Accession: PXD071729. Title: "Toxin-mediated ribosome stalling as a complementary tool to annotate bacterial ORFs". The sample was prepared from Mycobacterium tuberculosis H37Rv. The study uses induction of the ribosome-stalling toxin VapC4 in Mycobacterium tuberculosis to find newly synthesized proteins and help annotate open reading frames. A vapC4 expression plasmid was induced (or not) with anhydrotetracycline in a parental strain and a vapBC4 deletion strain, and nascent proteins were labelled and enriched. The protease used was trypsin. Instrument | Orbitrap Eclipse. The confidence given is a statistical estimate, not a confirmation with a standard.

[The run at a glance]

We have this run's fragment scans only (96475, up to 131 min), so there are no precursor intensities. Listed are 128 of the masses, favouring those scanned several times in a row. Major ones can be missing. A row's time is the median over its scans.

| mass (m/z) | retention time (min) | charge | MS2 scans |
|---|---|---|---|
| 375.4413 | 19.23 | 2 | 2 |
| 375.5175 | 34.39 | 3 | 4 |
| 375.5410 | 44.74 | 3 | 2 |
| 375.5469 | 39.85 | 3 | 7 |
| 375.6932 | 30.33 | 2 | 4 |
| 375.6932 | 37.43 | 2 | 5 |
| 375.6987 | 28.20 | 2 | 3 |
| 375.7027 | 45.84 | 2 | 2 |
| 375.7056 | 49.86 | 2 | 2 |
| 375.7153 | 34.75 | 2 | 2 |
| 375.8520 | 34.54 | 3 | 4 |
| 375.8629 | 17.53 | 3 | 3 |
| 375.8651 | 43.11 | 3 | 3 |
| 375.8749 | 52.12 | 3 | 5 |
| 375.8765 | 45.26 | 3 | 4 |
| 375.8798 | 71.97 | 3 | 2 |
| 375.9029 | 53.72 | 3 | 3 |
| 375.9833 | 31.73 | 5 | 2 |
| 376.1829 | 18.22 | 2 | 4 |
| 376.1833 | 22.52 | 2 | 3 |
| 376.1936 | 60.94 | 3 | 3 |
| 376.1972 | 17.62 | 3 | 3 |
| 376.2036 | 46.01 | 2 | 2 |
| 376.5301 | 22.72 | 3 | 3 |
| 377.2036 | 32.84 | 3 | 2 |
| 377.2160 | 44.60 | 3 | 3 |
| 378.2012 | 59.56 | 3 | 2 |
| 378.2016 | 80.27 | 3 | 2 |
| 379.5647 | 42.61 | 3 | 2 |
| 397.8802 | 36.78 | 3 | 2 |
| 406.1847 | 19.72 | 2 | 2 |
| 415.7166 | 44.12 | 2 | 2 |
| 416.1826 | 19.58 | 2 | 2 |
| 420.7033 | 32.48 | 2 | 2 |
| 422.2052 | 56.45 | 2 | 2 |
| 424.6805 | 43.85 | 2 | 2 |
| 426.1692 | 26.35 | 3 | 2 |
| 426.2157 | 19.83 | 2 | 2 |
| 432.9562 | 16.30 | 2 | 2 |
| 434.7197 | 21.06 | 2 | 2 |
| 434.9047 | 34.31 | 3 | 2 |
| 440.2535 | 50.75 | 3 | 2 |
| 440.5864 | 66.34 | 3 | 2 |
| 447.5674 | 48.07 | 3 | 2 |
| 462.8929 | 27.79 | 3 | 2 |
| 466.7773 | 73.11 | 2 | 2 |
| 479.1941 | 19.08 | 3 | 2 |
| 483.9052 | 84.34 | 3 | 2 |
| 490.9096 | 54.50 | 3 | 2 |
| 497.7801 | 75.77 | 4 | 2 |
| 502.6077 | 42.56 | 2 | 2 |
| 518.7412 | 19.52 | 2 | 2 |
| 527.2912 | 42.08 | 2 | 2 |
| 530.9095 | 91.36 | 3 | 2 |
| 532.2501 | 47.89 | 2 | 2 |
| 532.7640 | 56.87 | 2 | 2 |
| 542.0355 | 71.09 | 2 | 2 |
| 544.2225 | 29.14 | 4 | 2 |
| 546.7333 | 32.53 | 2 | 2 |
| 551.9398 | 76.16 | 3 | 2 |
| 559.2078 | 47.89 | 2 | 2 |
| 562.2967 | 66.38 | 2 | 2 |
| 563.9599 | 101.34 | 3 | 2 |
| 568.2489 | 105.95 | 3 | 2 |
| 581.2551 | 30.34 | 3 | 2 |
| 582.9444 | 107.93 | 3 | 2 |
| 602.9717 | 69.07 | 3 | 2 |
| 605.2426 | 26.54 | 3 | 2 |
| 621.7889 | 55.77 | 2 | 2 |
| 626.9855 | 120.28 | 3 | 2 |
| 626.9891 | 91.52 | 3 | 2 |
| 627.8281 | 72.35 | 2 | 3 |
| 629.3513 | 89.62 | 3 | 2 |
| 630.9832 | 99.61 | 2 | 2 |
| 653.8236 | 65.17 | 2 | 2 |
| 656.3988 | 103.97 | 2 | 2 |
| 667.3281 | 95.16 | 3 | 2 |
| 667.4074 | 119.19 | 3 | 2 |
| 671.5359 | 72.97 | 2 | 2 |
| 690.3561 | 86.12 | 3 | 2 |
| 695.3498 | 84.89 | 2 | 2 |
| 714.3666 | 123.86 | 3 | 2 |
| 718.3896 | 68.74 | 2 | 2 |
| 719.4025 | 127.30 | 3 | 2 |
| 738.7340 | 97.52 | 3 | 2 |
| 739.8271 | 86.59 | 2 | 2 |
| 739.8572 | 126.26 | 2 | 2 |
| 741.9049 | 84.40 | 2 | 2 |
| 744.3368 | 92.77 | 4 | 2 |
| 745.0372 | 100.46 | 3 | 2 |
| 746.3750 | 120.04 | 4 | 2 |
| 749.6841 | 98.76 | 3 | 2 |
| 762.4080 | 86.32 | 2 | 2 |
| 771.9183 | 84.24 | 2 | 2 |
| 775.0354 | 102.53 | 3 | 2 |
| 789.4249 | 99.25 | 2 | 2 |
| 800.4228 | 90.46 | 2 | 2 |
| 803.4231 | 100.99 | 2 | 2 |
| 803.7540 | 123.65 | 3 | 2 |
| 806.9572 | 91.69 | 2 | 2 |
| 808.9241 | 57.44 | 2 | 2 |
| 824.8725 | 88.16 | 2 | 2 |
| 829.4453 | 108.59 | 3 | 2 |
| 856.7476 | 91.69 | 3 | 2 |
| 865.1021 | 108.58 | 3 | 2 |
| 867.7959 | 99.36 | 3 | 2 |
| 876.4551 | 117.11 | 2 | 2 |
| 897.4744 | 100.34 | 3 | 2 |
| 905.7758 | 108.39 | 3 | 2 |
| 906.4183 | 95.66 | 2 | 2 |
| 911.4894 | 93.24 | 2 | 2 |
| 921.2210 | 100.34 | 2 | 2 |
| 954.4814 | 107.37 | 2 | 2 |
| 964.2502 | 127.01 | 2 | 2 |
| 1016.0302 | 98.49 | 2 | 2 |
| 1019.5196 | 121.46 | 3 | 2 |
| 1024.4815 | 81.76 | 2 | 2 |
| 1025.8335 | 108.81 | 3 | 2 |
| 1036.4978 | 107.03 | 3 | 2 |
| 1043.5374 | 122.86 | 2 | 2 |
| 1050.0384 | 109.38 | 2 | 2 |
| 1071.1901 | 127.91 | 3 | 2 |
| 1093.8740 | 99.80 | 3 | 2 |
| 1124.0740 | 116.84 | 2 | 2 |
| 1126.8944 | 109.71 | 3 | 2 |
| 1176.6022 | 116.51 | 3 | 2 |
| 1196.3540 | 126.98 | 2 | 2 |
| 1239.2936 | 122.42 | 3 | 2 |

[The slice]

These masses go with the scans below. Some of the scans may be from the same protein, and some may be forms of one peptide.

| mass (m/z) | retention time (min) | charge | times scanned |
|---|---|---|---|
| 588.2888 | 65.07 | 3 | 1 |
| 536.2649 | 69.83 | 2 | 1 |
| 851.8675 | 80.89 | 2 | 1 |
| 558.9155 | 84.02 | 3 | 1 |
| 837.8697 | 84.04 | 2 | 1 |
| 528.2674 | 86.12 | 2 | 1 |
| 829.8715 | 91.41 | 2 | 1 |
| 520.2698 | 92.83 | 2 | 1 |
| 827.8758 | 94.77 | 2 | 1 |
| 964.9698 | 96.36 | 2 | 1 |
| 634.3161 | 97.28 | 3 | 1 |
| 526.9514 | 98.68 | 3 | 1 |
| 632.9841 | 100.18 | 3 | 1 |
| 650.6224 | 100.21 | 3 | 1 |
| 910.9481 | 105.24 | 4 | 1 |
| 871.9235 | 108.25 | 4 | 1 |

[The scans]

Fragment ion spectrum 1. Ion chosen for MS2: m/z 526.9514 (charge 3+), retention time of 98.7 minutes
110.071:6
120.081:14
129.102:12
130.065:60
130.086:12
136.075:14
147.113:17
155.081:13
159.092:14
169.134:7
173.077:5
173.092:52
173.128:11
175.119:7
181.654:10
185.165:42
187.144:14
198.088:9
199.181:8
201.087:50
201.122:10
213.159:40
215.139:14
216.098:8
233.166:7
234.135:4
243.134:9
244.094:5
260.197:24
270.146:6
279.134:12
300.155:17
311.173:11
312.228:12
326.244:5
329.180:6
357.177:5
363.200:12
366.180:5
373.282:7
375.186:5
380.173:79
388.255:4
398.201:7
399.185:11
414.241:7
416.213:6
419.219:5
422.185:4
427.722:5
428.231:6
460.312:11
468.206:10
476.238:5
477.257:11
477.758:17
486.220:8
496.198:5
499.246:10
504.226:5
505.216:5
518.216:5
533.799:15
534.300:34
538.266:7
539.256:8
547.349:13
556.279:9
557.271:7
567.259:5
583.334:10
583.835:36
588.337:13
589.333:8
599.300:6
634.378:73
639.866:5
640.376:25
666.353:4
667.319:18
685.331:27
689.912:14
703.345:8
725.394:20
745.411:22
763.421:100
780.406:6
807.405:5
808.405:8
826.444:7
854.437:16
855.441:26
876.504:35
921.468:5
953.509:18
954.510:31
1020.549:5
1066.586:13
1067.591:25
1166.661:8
Matches:
- QSLSWTLESSSLLK (prob. 99%)
Labelled peaks:
  147.113 y1
  260.197 y2
  373.282 y3
  187.144 y3^2
  460.312 y4
  547.349 y5
  634.378 y6
  763.421 y7
  876.504 y8
  216.098 b2
  329.180 b3
  416.213 b4
  703.345 b6
  129.102 y1-18
  130.086 y1-17
  745.411 y7-18
  198.088 b2-18
  311.173 b3-18
  398.201 b4-18
  399.185 b4-17
  685.331 b6-18
  375.186 int. SSSL
  159.092 imm(W)
Looks chimeric with: AEVLVLVEHAEGALK (3+), giving b2 201.087, b3 300.155, y4 388.255, y6 588.337, y7 725.394, y8 854.437, y9 953.509, y10 1066.586

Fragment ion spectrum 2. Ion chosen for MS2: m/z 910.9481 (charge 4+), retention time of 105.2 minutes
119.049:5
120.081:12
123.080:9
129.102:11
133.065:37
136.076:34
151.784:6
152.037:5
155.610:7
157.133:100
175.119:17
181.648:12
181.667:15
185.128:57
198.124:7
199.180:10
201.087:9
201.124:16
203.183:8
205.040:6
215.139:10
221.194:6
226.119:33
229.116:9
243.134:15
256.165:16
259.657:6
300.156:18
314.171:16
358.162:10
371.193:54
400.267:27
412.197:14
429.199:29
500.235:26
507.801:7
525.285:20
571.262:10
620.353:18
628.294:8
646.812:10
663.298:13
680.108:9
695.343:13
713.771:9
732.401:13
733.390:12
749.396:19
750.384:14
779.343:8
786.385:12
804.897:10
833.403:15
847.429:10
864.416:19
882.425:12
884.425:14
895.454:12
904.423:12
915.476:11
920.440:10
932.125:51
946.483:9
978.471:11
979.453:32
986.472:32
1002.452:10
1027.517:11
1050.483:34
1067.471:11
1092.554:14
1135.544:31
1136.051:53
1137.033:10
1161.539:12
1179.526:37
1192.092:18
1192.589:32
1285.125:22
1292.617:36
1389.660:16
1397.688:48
Matches:
- AIADIEAYPQWISEYKEVEILEADDEGYPKR (prob. 99%)
Labelled peaks:
  175.119 y1
  400.267 y3
  620.353 y5
  749.396 y6
  864.416 y7
  979.453 y8
  1050.483 y9
  1179.526 y10
  1292.617 y11
  646.812 y11^2
  1027.517 y17^2
  1135.544 y19^2
  1192.092 y20^2
  1285.125 y21^2
  1397.688 y23^2
  932.125 y23^3
  986.472 y24^3
  185.128 b2
  256.165 b3
  371.193 b4
  847.429 b8
  157.133 a2
  198.124 int. PQ-28
  201.087 int. EA
  201.124 int. IS
  215.139 int. IE-28
  226.119 int. PQ
  229.116 int. DI
  243.134 int. IE
  300.156 int. IAD
  314.171 int. IEA
  358.162 int. DIE
  412.197 int. PQW
  429.199 int. ADIE
  525.285 int. PQWI
  136.076 imm(Y)
  1136.051 y19^2+i
  1192.589 y20^2+i

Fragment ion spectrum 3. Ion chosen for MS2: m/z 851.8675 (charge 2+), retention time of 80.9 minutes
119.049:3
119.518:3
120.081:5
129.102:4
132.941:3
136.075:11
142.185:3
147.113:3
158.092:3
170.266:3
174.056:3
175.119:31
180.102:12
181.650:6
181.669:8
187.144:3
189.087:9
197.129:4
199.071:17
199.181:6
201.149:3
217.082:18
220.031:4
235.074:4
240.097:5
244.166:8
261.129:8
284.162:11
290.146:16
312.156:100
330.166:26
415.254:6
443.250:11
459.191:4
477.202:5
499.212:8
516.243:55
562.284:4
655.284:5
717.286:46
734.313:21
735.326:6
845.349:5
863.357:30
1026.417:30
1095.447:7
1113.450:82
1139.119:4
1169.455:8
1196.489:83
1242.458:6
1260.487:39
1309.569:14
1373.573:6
Matches:
- DTLIM(ox)SYEW(diox)PEDR (prob. 90%)
Labelled peaks:
  175.119 y1
  290.146 y2
  516.243 y4
  734.313 y5
  863.357 y6
  1026.417 y7
  1113.450 y8
  1260.487 y9
  1373.573 y10
  217.082 b2
  330.166 b3
  443.250 b4
  158.092 y1-17
  499.212 y4-17
  717.286 y5-17
  845.349 y6-18
  1095.447 y8-18
  1196.489 y9-64
  1309.569 y10-64
  199.071 b2-18
  312.156 b3-18
  189.087 a2
  415.254 a4
  235.074 int. M(ox)S
  261.129 int. IM(ox)
  136.075 imm(Y)

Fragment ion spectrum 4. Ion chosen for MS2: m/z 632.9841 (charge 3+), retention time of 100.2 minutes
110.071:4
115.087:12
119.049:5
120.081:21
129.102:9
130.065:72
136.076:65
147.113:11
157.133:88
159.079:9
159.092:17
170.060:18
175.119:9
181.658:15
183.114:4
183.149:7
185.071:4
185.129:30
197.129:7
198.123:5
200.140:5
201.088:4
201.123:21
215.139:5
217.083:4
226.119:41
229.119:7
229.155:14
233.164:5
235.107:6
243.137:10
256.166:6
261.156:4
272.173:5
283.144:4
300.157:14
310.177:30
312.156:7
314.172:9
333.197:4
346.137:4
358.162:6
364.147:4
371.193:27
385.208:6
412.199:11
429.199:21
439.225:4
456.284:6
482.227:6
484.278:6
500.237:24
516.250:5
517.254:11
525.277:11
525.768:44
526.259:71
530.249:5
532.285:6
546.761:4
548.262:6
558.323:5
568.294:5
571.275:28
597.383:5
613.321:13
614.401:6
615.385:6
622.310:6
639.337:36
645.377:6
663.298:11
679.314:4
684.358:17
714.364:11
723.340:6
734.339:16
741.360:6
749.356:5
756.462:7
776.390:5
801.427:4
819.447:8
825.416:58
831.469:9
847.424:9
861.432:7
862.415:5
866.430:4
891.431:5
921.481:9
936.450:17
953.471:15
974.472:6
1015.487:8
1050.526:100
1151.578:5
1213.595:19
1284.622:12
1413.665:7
Relative to scan 2, the neutral mass is about 1743.83 Da lighter. Shared peaks include that scan's b2, b3, b4 and b8. Shifted by that mass, divided by the ion's charge: scan 2's y23^2 to 525.768 (y8^2 here).
Matches:
- AIADIEAYPQWISEYK (prob. 99%)
Labelled peaks:
  147.113 y1
  310.177 y2
  439.225 y3
  639.337 y5
  825.416 y6
  953.471 y7
  1050.526 y8
  525.768 y8^2
  1213.595 y9
  1284.622 y10
  1413.665 y11
  185.129 b2
  256.166 b3
  371.193 b4
  484.278 b5
  613.321 b6
  684.358 b7
  847.424 b8
  129.102 y1-18
  622.310 y5-17
  936.450 y7-17
  517.254 y8-17^2
  157.133 a2
  456.284 a5
  183.114 int. IS-18
  198.123 int. PQ-28
  201.088 int. EA
  201.123 int. IS
  217.083 int. SE
  226.119 int. PQ
  229.119 int. DI
  235.107 int. AY
  300.157 int. IAD
  314.172 int. IEA
  358.162 int. DIE
  412.199 int. PQW
  429.199 int. ADIE
  516.250 int. WISE
  741.360 int. PQWISE
  136.076 imm(Y)
  159.092 imm(W)

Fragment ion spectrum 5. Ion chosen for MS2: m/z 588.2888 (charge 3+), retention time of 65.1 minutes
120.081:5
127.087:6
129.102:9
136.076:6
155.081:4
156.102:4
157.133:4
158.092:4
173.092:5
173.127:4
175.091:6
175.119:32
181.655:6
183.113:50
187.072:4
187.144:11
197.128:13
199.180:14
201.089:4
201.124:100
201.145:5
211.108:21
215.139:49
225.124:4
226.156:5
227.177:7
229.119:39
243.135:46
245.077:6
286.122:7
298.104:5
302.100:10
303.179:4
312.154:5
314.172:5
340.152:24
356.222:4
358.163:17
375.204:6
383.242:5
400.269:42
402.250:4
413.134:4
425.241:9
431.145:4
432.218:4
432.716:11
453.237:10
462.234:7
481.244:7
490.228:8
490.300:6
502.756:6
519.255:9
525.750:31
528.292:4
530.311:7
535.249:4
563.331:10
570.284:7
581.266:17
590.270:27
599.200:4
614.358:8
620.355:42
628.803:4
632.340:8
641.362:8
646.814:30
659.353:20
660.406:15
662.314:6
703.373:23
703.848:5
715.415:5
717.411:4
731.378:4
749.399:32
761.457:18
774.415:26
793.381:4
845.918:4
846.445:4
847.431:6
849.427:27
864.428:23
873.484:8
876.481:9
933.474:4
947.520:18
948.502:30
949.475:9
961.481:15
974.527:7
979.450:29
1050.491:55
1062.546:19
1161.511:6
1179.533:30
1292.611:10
Against scan 2, this peptide measures about 1877.92 Da lighter. Shared peaks include scan 2's y5, y6, y7, y8, y9, y10, y11 and y11^2.
Matches:
- EVEILEADDEGYPKR (prob. 99%)
Labelled peaks:
  175.119 y1
  400.269 y3
  563.331 y4
  620.355 y5
  749.399 y6
  375.204 y6^2
  864.428 y7
  432.716 y7^2
  979.450 y8
  490.228 y8^2
  1050.491 y9
  525.750 y9^2
  1179.533 y10
  590.270 y10^2
  1292.611 y11
  646.814 y11^2
  229.119 b2
  358.163 b3
  158.092 y1-17
  383.242 y3-17
  731.378 y6-18
  1161.511 y10-18
  581.266 y10-18^2
  211.108 b2-18
  340.152 b3-18
  453.237 b4-18
  201.124 a2
  173.092 int. EA-28
  187.072 int. AD
  199.180 int. IL-28
  201.089 int. EA
  215.139 int. EI-28
  225.124 int. EI-18
  226.156 int. PK
  227.177 int. IL
  243.135 int. EI
  245.077 int. DE
  302.100 int. ADD
  314.172 int. LEA
  356.222 int. EIL
  431.145 int. EADD
  136.076 imm(Y)
Looks chimeric with: AMTVAALSAADR (2+), giving y5 519.255, y6 632.340, y7 703.373, y8 774.415, y9 873.484, y10 974.527

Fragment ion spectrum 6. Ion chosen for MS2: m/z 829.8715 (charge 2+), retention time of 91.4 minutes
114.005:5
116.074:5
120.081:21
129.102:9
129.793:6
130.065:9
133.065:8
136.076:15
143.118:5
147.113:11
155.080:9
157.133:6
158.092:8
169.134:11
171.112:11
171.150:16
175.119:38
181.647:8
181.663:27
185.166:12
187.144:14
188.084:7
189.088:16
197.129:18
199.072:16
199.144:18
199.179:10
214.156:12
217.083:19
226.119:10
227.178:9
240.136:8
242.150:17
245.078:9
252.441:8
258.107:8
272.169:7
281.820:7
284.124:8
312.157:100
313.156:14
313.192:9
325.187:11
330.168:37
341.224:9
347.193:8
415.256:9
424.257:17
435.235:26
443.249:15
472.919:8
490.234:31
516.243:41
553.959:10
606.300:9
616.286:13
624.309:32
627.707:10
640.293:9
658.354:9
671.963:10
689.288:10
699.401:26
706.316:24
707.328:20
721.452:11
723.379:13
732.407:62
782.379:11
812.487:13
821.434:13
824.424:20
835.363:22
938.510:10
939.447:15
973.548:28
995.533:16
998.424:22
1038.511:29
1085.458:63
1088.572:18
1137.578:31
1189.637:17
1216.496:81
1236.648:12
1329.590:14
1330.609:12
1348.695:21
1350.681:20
Compared with scan 3, this peptide measures about 43.99 Da lighter. Shared peaks include that scan's b2, b3, b4, y1 and y4. Shifted by that mass: scan 3's y9 to 1216.496, y10 to 1329.590.
Matches:
- DTLIMSYEW(kyn)PEDR (prob. 90%)
Labelled peaks:
  175.119 y1
  516.243 y4
  706.316 y5
  835.363 y6
  998.424 y7
  1085.458 y8
  1216.496 y9
  1329.590 y10
  217.083 b2
  330.168 b3
  443.249 b4
  158.092 y1-17
  689.288 y5-17
  199.072 b2-18
  312.157 b3-18
  189.088 a2
  415.256 a4
  136.076 imm(Y)

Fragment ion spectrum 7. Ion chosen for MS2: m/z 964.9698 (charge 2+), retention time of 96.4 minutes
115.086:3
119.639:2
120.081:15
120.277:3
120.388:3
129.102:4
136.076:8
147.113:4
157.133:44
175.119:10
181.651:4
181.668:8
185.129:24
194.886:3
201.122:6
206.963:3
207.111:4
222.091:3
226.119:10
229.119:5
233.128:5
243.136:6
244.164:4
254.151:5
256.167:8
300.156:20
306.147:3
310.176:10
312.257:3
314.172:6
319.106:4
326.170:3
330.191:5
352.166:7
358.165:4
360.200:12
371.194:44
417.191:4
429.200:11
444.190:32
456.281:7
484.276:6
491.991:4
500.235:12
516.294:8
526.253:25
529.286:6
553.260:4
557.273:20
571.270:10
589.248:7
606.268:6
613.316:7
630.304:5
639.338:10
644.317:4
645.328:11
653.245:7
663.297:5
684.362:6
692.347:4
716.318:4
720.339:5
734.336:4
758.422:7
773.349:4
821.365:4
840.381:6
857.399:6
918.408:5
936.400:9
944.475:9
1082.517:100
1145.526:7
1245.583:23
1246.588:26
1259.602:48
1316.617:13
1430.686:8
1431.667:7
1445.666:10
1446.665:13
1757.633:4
Against scan 4, this peptide measures about 31.99 Da heavier. Shared peaks include that scan's b3, b4, b5, b6, b7, y1, y2 and y5. Shifted by that mass: that scan's y6 to 857.399, y8 to 1082.517, y9 to 1245.583, y10 to 1316.617, y11 to 1445.666.
Matches:
- AIADIEAYPQW(diox)ISEYK (prob. 90%)
Labelled peaks:
  147.113 y1
  310.176 y2
  526.253 y4
  639.338 y5
  857.399 y6
  1082.517 y8
  1245.583 y9
  1316.617 y10
  1445.666 y11
  185.129 b2
  256.167 b3
  371.194 b4
  484.276 b5
  613.316 b6
  684.362 b7
  944.475 b9
  129.102 y1-18
  840.381 y6-17
  157.133 a2
  456.281 a5
  201.122 int. IS
  226.119 int. PQ
  229.119 int. DI
  243.136 int. IE
  300.156 int. IAD
  314.172 int. IEA
  429.200 int. ADIE
  444.190 int. PQW(diox)
  557.273 int. PQW(diox)I
  773.349 int. PQW(diox)ISE
  136.076 imm(Y)
  1246.588 y9+i
  1446.665 y11+i

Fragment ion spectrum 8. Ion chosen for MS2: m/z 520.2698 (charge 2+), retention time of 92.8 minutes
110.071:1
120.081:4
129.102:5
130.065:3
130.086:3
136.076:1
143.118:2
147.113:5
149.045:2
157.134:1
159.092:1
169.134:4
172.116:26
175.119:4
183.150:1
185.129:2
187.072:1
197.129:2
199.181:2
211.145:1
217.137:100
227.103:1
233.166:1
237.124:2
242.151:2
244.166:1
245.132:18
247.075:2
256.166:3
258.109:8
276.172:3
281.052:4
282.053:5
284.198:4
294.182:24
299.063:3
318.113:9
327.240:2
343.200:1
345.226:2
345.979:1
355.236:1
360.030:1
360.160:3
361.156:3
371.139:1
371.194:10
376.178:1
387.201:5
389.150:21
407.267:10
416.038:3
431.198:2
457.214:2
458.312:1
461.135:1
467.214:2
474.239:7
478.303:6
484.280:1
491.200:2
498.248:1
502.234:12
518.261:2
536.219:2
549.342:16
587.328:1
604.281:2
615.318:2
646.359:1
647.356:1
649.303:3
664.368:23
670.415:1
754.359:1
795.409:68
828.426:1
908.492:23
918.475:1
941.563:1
Matches:
- MLMDAAIFK (prob. 99%)
Labelled peaks:
  147.113 y1
  294.182 y2
  407.267 y3
  478.303 y4
  549.342 y5
  664.368 y6
  795.409 y7
  908.492 y8
  245.132 b2
  491.200 b4
  129.102 y1-18
  130.086 y1-17
  276.172 y2-18
  646.359 y6-18
  217.137 a2
  157.134 int. AI-28
  185.129 int. AI
  187.072 int. DA
  247.075 int. MD
  256.166 int. AAI
  258.109 int. DAA
  318.113 int. MDA
  360.160 int. LMD
  371.194 int. DAAI
  389.150 int. MDAA
  431.198 int. LMDA
  120.081 imm(F)

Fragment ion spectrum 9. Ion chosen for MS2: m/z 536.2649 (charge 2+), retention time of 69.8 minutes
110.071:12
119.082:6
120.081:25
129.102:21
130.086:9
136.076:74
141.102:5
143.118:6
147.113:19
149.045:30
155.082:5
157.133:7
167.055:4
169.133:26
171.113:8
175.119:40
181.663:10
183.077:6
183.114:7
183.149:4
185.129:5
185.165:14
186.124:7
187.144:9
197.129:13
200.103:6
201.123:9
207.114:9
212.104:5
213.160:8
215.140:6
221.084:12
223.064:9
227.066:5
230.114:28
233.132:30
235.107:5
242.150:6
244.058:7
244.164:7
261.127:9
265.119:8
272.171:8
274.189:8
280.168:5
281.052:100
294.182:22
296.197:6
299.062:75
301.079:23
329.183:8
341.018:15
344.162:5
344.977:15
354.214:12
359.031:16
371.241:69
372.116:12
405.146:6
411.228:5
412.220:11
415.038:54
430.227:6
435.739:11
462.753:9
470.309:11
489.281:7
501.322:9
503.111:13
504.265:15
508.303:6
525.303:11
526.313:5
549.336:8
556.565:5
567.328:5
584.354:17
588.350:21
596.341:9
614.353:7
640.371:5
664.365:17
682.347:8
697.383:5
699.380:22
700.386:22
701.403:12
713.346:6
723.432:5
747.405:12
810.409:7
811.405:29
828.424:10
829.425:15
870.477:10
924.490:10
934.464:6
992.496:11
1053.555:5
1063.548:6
Against scan 8, the neutral mass is about 31.99 Da heavier. Shared peaks include that scan's y1, y2, y5 and y6.
Matches:
- M(ox)LM(ox)DAAIFK (prob. 90%)
Labelled peaks:
  147.113 y1
  294.182 y2
  549.336 y5
  664.365 y6
  811.405 y7
  924.490 y8
  462.753 y8^2
  261.127 b2
  129.102 y1-18
  130.086 y1-17
  747.405 y7-64
  197.129 b2-64
  344.162 b3-64
  233.132 a2
  504.265 precursor-64^2
  120.081 imm(F)
Looks chimeric with: TQVTIAYEDNVPVR (3+), giving y1 175.119, b2 230.114, y2 274.189, b3 329.183, y3 371.241, y4 470.309, y5 584.354, b6 614.353, y6 699.380, y7 828.424

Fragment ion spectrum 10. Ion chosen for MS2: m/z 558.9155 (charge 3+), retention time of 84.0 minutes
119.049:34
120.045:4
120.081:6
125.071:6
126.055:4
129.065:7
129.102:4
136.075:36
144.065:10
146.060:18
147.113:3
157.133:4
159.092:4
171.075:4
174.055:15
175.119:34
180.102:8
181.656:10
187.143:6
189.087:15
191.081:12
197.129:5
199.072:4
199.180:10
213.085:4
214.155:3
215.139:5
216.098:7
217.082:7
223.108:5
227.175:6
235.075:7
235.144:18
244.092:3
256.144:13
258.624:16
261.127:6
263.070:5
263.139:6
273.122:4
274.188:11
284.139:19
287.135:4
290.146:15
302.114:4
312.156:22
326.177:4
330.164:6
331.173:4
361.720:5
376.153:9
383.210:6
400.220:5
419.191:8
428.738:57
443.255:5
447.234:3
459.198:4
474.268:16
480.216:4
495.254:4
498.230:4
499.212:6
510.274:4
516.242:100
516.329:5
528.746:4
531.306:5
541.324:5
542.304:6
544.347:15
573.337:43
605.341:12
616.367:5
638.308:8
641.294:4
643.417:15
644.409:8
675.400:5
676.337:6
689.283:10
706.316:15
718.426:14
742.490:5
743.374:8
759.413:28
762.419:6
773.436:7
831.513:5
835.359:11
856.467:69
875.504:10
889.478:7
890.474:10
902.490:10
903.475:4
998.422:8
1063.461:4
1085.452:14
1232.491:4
Relative to scan 6, this peptide measures about 16.00 Da heavier. Shared peaks include scan 6's b3, b4, y1, y4, y5, y6, y7 and y8. Shifted by that mass: that scan's y9 to 1232.491.
Matches:
- DTLIM(ox)SYEW(kyn)PEDR (prob. 90%)
Labelled peaks:
  175.119 y1
  290.146 y2
  419.191 y3
  516.242 y4
  258.624 y4^2
  706.316 y5
  835.359 y6
  998.422 y7
  1085.452 y8
  1232.491 y9
  217.082 b2
  330.164 b3
  443.255 b4
  273.122 y2-17
  498.230 y4-18
  499.212 y4-17
  689.283 y5-17
  199.072 b2-18
  312.156 b3-18
  189.087 a2
  136.075 imm(Y)
  159.092 imm(W)

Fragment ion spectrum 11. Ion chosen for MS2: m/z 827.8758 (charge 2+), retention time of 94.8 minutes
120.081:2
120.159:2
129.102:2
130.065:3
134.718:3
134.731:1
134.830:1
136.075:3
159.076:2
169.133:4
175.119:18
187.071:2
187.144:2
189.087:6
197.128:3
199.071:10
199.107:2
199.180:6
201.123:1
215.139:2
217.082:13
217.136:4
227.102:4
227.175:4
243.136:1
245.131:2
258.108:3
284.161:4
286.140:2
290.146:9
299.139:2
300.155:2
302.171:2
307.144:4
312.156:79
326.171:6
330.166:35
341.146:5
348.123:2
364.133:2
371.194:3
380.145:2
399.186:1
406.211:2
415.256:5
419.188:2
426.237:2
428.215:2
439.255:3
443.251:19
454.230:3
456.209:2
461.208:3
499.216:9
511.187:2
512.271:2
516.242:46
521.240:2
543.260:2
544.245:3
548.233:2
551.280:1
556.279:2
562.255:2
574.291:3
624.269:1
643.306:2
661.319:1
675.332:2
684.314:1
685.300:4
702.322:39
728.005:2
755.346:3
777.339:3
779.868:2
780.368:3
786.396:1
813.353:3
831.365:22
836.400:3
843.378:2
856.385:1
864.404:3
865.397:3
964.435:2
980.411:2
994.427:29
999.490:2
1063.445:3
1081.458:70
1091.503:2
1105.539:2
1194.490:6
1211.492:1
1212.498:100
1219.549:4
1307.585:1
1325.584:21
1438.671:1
Compared with scan 6, this peptide measures about 3.99 Da lighter. Recurring here: that scan's b2, b3, b4, y1 and y4. Shifted by that mass: that scan's y5 to 702.322, y6 to 831.365, y7 to 994.427, y8 to 1081.458, y9 to 1212.498.
Matches:
- DTLIMSYEWPEDR (prob. 99%)
Labelled peaks:
  175.119 y1
  290.146 y2
  419.188 y3
  516.242 y4
  702.322 y5
  831.365 y6
  994.427 y7
  1081.458 y8
  1212.498 y9
  1325.584 y10
  1438.671 y11
  217.082 b2
  330.166 b3
  443.251 b4
  574.291 b5
  661.319 b6
  499.216 y4-17
  684.314 y5-18
  685.300 y5-17
  813.353 y6-18
  1063.445 y8-18
  1194.490 y9-18
  1307.585 y10-18
  199.071 b2-18
  312.156 b3-18
  556.279 b5-18
  643.306 b6-18
  189.087 a2
  302.171 a3
  415.256 a4
  187.144 int. TL-28
  197.128 int. TL-18
  199.107 int. PE-28
  199.180 int. LI-28
  215.139 int. TL
  217.136 int. IM-28
  227.102 int. PE
  227.175 int. LI
  245.131 int. IM
  380.145 int. SYE
  511.187 int. MSYE
  136.075 imm(Y)

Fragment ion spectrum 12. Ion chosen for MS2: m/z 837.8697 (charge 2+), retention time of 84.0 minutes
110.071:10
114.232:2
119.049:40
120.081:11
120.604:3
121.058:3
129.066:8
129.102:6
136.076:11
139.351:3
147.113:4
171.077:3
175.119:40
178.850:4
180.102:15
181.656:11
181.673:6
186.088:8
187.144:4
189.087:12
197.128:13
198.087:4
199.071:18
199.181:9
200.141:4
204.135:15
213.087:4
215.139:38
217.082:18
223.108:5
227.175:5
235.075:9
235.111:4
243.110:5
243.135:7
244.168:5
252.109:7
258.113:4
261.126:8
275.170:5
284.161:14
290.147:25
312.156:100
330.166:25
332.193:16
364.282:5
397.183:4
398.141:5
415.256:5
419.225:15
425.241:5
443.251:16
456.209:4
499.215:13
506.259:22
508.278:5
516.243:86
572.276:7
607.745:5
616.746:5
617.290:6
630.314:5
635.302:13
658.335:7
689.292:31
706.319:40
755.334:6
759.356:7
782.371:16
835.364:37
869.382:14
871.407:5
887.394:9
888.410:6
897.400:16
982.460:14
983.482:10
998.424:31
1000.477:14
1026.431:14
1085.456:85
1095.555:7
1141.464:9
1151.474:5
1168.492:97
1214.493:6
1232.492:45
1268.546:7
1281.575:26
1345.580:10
Same neutral mass as scan 10, at another charge and at about the same time. Shared peaks include scan 10's y1, y2, y4, y5, y6, y7, y8 and y9.
Matches:
- DTLIM(ox)SYEW(kyn)PEDR (prob. 90%)
Labelled peaks:
  175.119 y1
  290.147 y2
  516.243 y4
  706.319 y5
  835.364 y6
  998.424 y7
  1085.456 y8
  1232.492 y9
  616.746 y9^2
  1345.580 y10
  217.082 b2
  330.166 b3
  443.251 b4
  499.215 y4-17
  689.292 y5-17
  1168.492 y9-64
  607.745 y9-18^2
  1281.575 y10-64
  199.071 b2-18
  312.156 b3-18
  425.241 b4-18
  572.276 b5-18
  189.087 a2
  415.256 a4
  187.144 int. TL-28
  197.128 int. TL-18
  199.181 int. LI-28
  215.139 int. TL
  227.175 int. LI
  235.075 int. M(ox)S
  261.126 int. IM(ox)
  398.141 int. M(ox)SY
  136.076 imm(Y)

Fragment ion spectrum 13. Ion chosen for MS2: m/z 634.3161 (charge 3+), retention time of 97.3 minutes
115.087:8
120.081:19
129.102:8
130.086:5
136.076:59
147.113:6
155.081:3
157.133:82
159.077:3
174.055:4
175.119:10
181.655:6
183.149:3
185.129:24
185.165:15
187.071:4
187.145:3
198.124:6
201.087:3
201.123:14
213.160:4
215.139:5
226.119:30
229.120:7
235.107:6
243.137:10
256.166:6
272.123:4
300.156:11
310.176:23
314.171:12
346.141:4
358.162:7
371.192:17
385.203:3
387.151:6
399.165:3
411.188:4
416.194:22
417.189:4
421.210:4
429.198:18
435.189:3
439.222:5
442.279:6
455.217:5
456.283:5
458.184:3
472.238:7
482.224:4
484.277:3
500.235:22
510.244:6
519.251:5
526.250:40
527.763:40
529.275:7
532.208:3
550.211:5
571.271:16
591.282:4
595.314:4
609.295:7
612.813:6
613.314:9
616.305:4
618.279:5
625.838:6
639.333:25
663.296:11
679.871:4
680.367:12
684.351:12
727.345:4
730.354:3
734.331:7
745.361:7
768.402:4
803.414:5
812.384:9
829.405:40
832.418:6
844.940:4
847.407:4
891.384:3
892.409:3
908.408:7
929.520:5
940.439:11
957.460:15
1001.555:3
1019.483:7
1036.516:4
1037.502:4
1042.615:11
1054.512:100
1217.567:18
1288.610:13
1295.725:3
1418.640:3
Compared with scan 4, the neutral mass is about 4.00 Da heavier. Shared peaks include that scan's b5, b6, b7, b8, y1, y2, y3 and y5. Shifted by that mass, divided by the ion's charge: scan 4's y6 to 829.405, y7 to 957.460, y8 to 1054.512, y8^2 to 527.763, y9 to 1217.567.
Matches:
- AIADIEAYPQW(kyn)ISEYK (prob. 90%)
Labelled peaks:
  147.113 y1
  310.176 y2
  439.222 y3
  526.250 y4
  639.333 y5
  829.405 y6
  957.460 y7
  1054.512 y8
  527.763 y8^2
  1217.567 y9
  609.295 y9^2
  1288.610 y10
  185.129 b2
  256.166 b3
  371.192 b4
  484.277 b5
  613.314 b6
  684.351 b7
  847.407 b8
  129.102 y1-18
  130.086 y1-17
  421.210 y3-18
  812.384 y6-17
  940.439 y7-17
  1036.516 y8-18
  1037.502 y8-17
  519.251 y8-17^2
  595.314 b6-18
  157.133 a2
  456.283 a5
  159.077 int. AD-28
  187.071 int. AD
  198.124 int. PQ-28
  201.087 int. EA
  201.123 int. IS
  226.119 int. PQ
  229.120 int. DI
  235.107 int. AY
  300.156 int. IAD
  314.171 int. IEA
  358.162 int. DIE
  416.194 int. PQW(kyn)
  429.198 int. ADIE
  529.275 int. PQW(kyn)I
  616.305 int. PQW(kyn)IS
  136.076 imm(Y)

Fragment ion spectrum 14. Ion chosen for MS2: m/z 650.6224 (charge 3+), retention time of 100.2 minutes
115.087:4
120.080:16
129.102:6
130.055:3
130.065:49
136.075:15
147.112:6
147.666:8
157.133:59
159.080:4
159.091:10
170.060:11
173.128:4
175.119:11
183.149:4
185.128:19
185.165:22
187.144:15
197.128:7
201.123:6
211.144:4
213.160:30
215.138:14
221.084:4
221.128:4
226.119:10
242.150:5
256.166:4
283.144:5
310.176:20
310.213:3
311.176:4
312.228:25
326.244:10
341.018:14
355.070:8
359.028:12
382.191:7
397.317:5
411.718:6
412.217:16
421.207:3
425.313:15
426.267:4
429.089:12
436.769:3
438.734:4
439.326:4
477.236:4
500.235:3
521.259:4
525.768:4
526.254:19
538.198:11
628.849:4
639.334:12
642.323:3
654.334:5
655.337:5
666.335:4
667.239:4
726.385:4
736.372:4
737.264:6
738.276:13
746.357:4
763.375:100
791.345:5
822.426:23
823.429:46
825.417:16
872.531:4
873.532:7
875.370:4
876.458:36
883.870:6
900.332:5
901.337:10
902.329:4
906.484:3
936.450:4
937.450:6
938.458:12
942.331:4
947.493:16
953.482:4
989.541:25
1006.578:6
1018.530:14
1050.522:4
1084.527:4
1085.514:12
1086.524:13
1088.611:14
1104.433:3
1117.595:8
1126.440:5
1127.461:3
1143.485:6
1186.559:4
Against scan 4, this peptide measures about 52.91 Da heavier. Recurring here: that scan's b3, y1, y2, y5, y6, y7, y8 and y8^2. Shifted by that mass: scan 4's b7 to 737.264, b8 to 900.332.
Matches:
- AIADIEAYPQWISEYK + an iron(III) ion in place of three protons (+52.911 Da) (site open) (prob. 75%)
Labelled peaks:
  147.112 y1
  310.176 y2
  526.254 y4
  639.334 y5
  825.417 y6
  953.482 y7
  477.236 y7^2
  1050.522 y8
  525.768 y8^2
  185.128 b2
  256.166 b3
  737.264 b7
  900.332 b8
  129.102 y1-18
  421.207 y3-18
  936.450 y7-17
  157.133 a2
  136.075 imm(Y)
  159.091 imm(W)

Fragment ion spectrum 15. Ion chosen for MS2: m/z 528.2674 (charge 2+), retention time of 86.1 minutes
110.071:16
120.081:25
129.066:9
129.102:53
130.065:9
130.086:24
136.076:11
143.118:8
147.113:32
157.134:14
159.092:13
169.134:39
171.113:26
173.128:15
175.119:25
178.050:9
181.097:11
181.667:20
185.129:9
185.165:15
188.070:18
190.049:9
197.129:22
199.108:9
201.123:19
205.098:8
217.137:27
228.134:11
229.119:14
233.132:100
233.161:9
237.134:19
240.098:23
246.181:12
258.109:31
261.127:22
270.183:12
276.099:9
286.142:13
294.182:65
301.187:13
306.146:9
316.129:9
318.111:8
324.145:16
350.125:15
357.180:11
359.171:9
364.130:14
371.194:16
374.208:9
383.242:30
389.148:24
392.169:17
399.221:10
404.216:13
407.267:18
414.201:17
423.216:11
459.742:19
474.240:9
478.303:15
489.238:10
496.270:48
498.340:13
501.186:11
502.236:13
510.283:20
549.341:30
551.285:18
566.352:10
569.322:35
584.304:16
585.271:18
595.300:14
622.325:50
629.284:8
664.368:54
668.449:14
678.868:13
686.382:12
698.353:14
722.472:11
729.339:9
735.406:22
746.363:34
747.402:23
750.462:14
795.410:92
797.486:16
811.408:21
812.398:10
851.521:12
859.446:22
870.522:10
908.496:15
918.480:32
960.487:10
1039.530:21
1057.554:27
Relative to scan 9, the neutral mass is about 16.00 Da lighter. The peaks in common include scan 9's b2, y1, y2, y5 and y6. Shifted by that mass: that scan's y7 to 795.410, y8 to 908.496.
Matches:
- M(ox)LMDAAIFK (prob. 99%)
Labelled peaks:
  147.113 y1
  294.182 y2
  407.267 y3
  478.303 y4
  549.341 y5
  664.368 y6
  795.410 y7
  908.496 y8
  261.127 b2
  392.169 b3
  129.102 y1-18
  130.086 y1-17
  197.129 b2-64
  585.271 b6-64
  698.353 b7-64
  233.132 a2
  496.270 precursor-64^2
  258.109 int. DAA
  318.111 int. MDA
  371.194 int. DAAI
  389.148 int. MDAA
  120.081 imm(F)

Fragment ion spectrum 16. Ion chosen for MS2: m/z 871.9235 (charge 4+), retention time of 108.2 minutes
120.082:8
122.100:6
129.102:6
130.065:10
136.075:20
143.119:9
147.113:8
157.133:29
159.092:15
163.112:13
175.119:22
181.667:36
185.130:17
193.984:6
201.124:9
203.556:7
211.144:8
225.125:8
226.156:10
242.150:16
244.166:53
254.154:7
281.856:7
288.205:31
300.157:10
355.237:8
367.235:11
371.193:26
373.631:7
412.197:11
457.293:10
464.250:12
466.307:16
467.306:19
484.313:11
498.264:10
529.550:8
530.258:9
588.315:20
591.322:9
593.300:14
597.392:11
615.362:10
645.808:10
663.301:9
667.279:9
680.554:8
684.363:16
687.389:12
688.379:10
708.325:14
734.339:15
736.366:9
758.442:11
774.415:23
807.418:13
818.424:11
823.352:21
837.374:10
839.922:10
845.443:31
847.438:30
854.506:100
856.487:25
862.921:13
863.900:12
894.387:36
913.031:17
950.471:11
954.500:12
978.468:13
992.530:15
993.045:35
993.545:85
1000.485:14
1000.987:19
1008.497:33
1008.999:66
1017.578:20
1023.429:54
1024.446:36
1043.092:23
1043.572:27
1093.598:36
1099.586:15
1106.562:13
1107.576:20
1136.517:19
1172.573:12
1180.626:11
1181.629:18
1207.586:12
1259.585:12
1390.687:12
Compared with scan 2, this peptide measures about 156.10 Da lighter. Shared peaks include scan 2's b2 and b4. Moved by the same mass: that scan's y3 to 244.166 (y2 here), y5 to 464.250 (y4 here), y6 to 593.300 (y5 here), y7 to 708.325 (y6 here), y8 to 823.352 (y7 here).
Matches:
- AIADIEAYPQWISEYKEVEILEADDEGYPK (prob. 90%)
Labelled peaks:
  147.113 y1
  244.166 y2
  464.250 y4
  593.300 y5
  708.325 y6
  823.352 y7
  894.387 y8
  1023.429 y9
  1136.517 y10
  185.130 b2
  371.193 b4
  684.363 b7
  129.102 y1-18
  226.156 y2-18
  157.133 a2
  300.157 int. IAD
  412.197 int. PQW
  136.075 imm(Y)
  159.092 imm(W)
Looks chimeric with: LGITVLPPDVNESGLNFASVGQDIR (3+), giving y1 175.119, y2 288.205, b5 484.313, y5 588.315, y7 774.415, y10 1106.562

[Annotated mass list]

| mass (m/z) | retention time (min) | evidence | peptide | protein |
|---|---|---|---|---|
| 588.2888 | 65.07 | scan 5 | EVEILEADDEGYPKR | TB16.3 |
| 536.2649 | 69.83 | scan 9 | M(ox)LM(ox)DAAIFK | TB16.3 |
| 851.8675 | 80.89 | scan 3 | DTLIM(ox)SYEW(diox)PEDR | TB16.3 |
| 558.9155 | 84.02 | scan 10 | DTLIM(ox)SYEW(kyn)PEDR | TB16.3 |
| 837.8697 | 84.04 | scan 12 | DTLIM(ox)SYEW(kyn)PEDR | TB16.3 |
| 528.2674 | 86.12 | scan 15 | M(ox)LMDAAIFK | TB16.3 |
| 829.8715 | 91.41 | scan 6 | DTLIMSYEW(kyn)PEDR | TB16.3 |
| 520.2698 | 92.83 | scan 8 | MLMDAAIFK | TB16.3 |
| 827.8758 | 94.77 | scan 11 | DTLIMSYEWPEDR | TB16.3 |
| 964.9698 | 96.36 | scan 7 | AIADIEAYPQW(diox)ISEYK | TB16.3 |
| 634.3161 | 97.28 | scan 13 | AIADIEAYPQW(kyn)ISEYK | TB16.3 |
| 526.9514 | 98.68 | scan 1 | QSLSWTLESSSLLK | TB16.3 |
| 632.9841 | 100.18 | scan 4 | AIADIEAYPQWISEYK | TB16.3 |
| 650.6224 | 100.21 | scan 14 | AIADIEAYPQWISEYK and an iron(III) ion in place of three protons (+52.911 Da), position not fixed by the fragments (uncertain) | TB16.3, if the peptide is right |
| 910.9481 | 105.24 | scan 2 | AIADIEAYPQWISEYKEVEILEADDEGYPKR | TB16.3 |
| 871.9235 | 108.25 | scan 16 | AIADIEAYPQWISEYKEVEILEADDEGYPK | TB16.3 |

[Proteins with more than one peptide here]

- Scans 1, 2, 3, 4, 5, 6, 7, 8, 9, 10, 11, 12, 13, 15 and 16: 7 peptides of Conserved protein TB16.3 (TB16.3, O53519). These scans cover residues 21-51 and 54-89 of its 144 residues. Scan 14 may belong here too.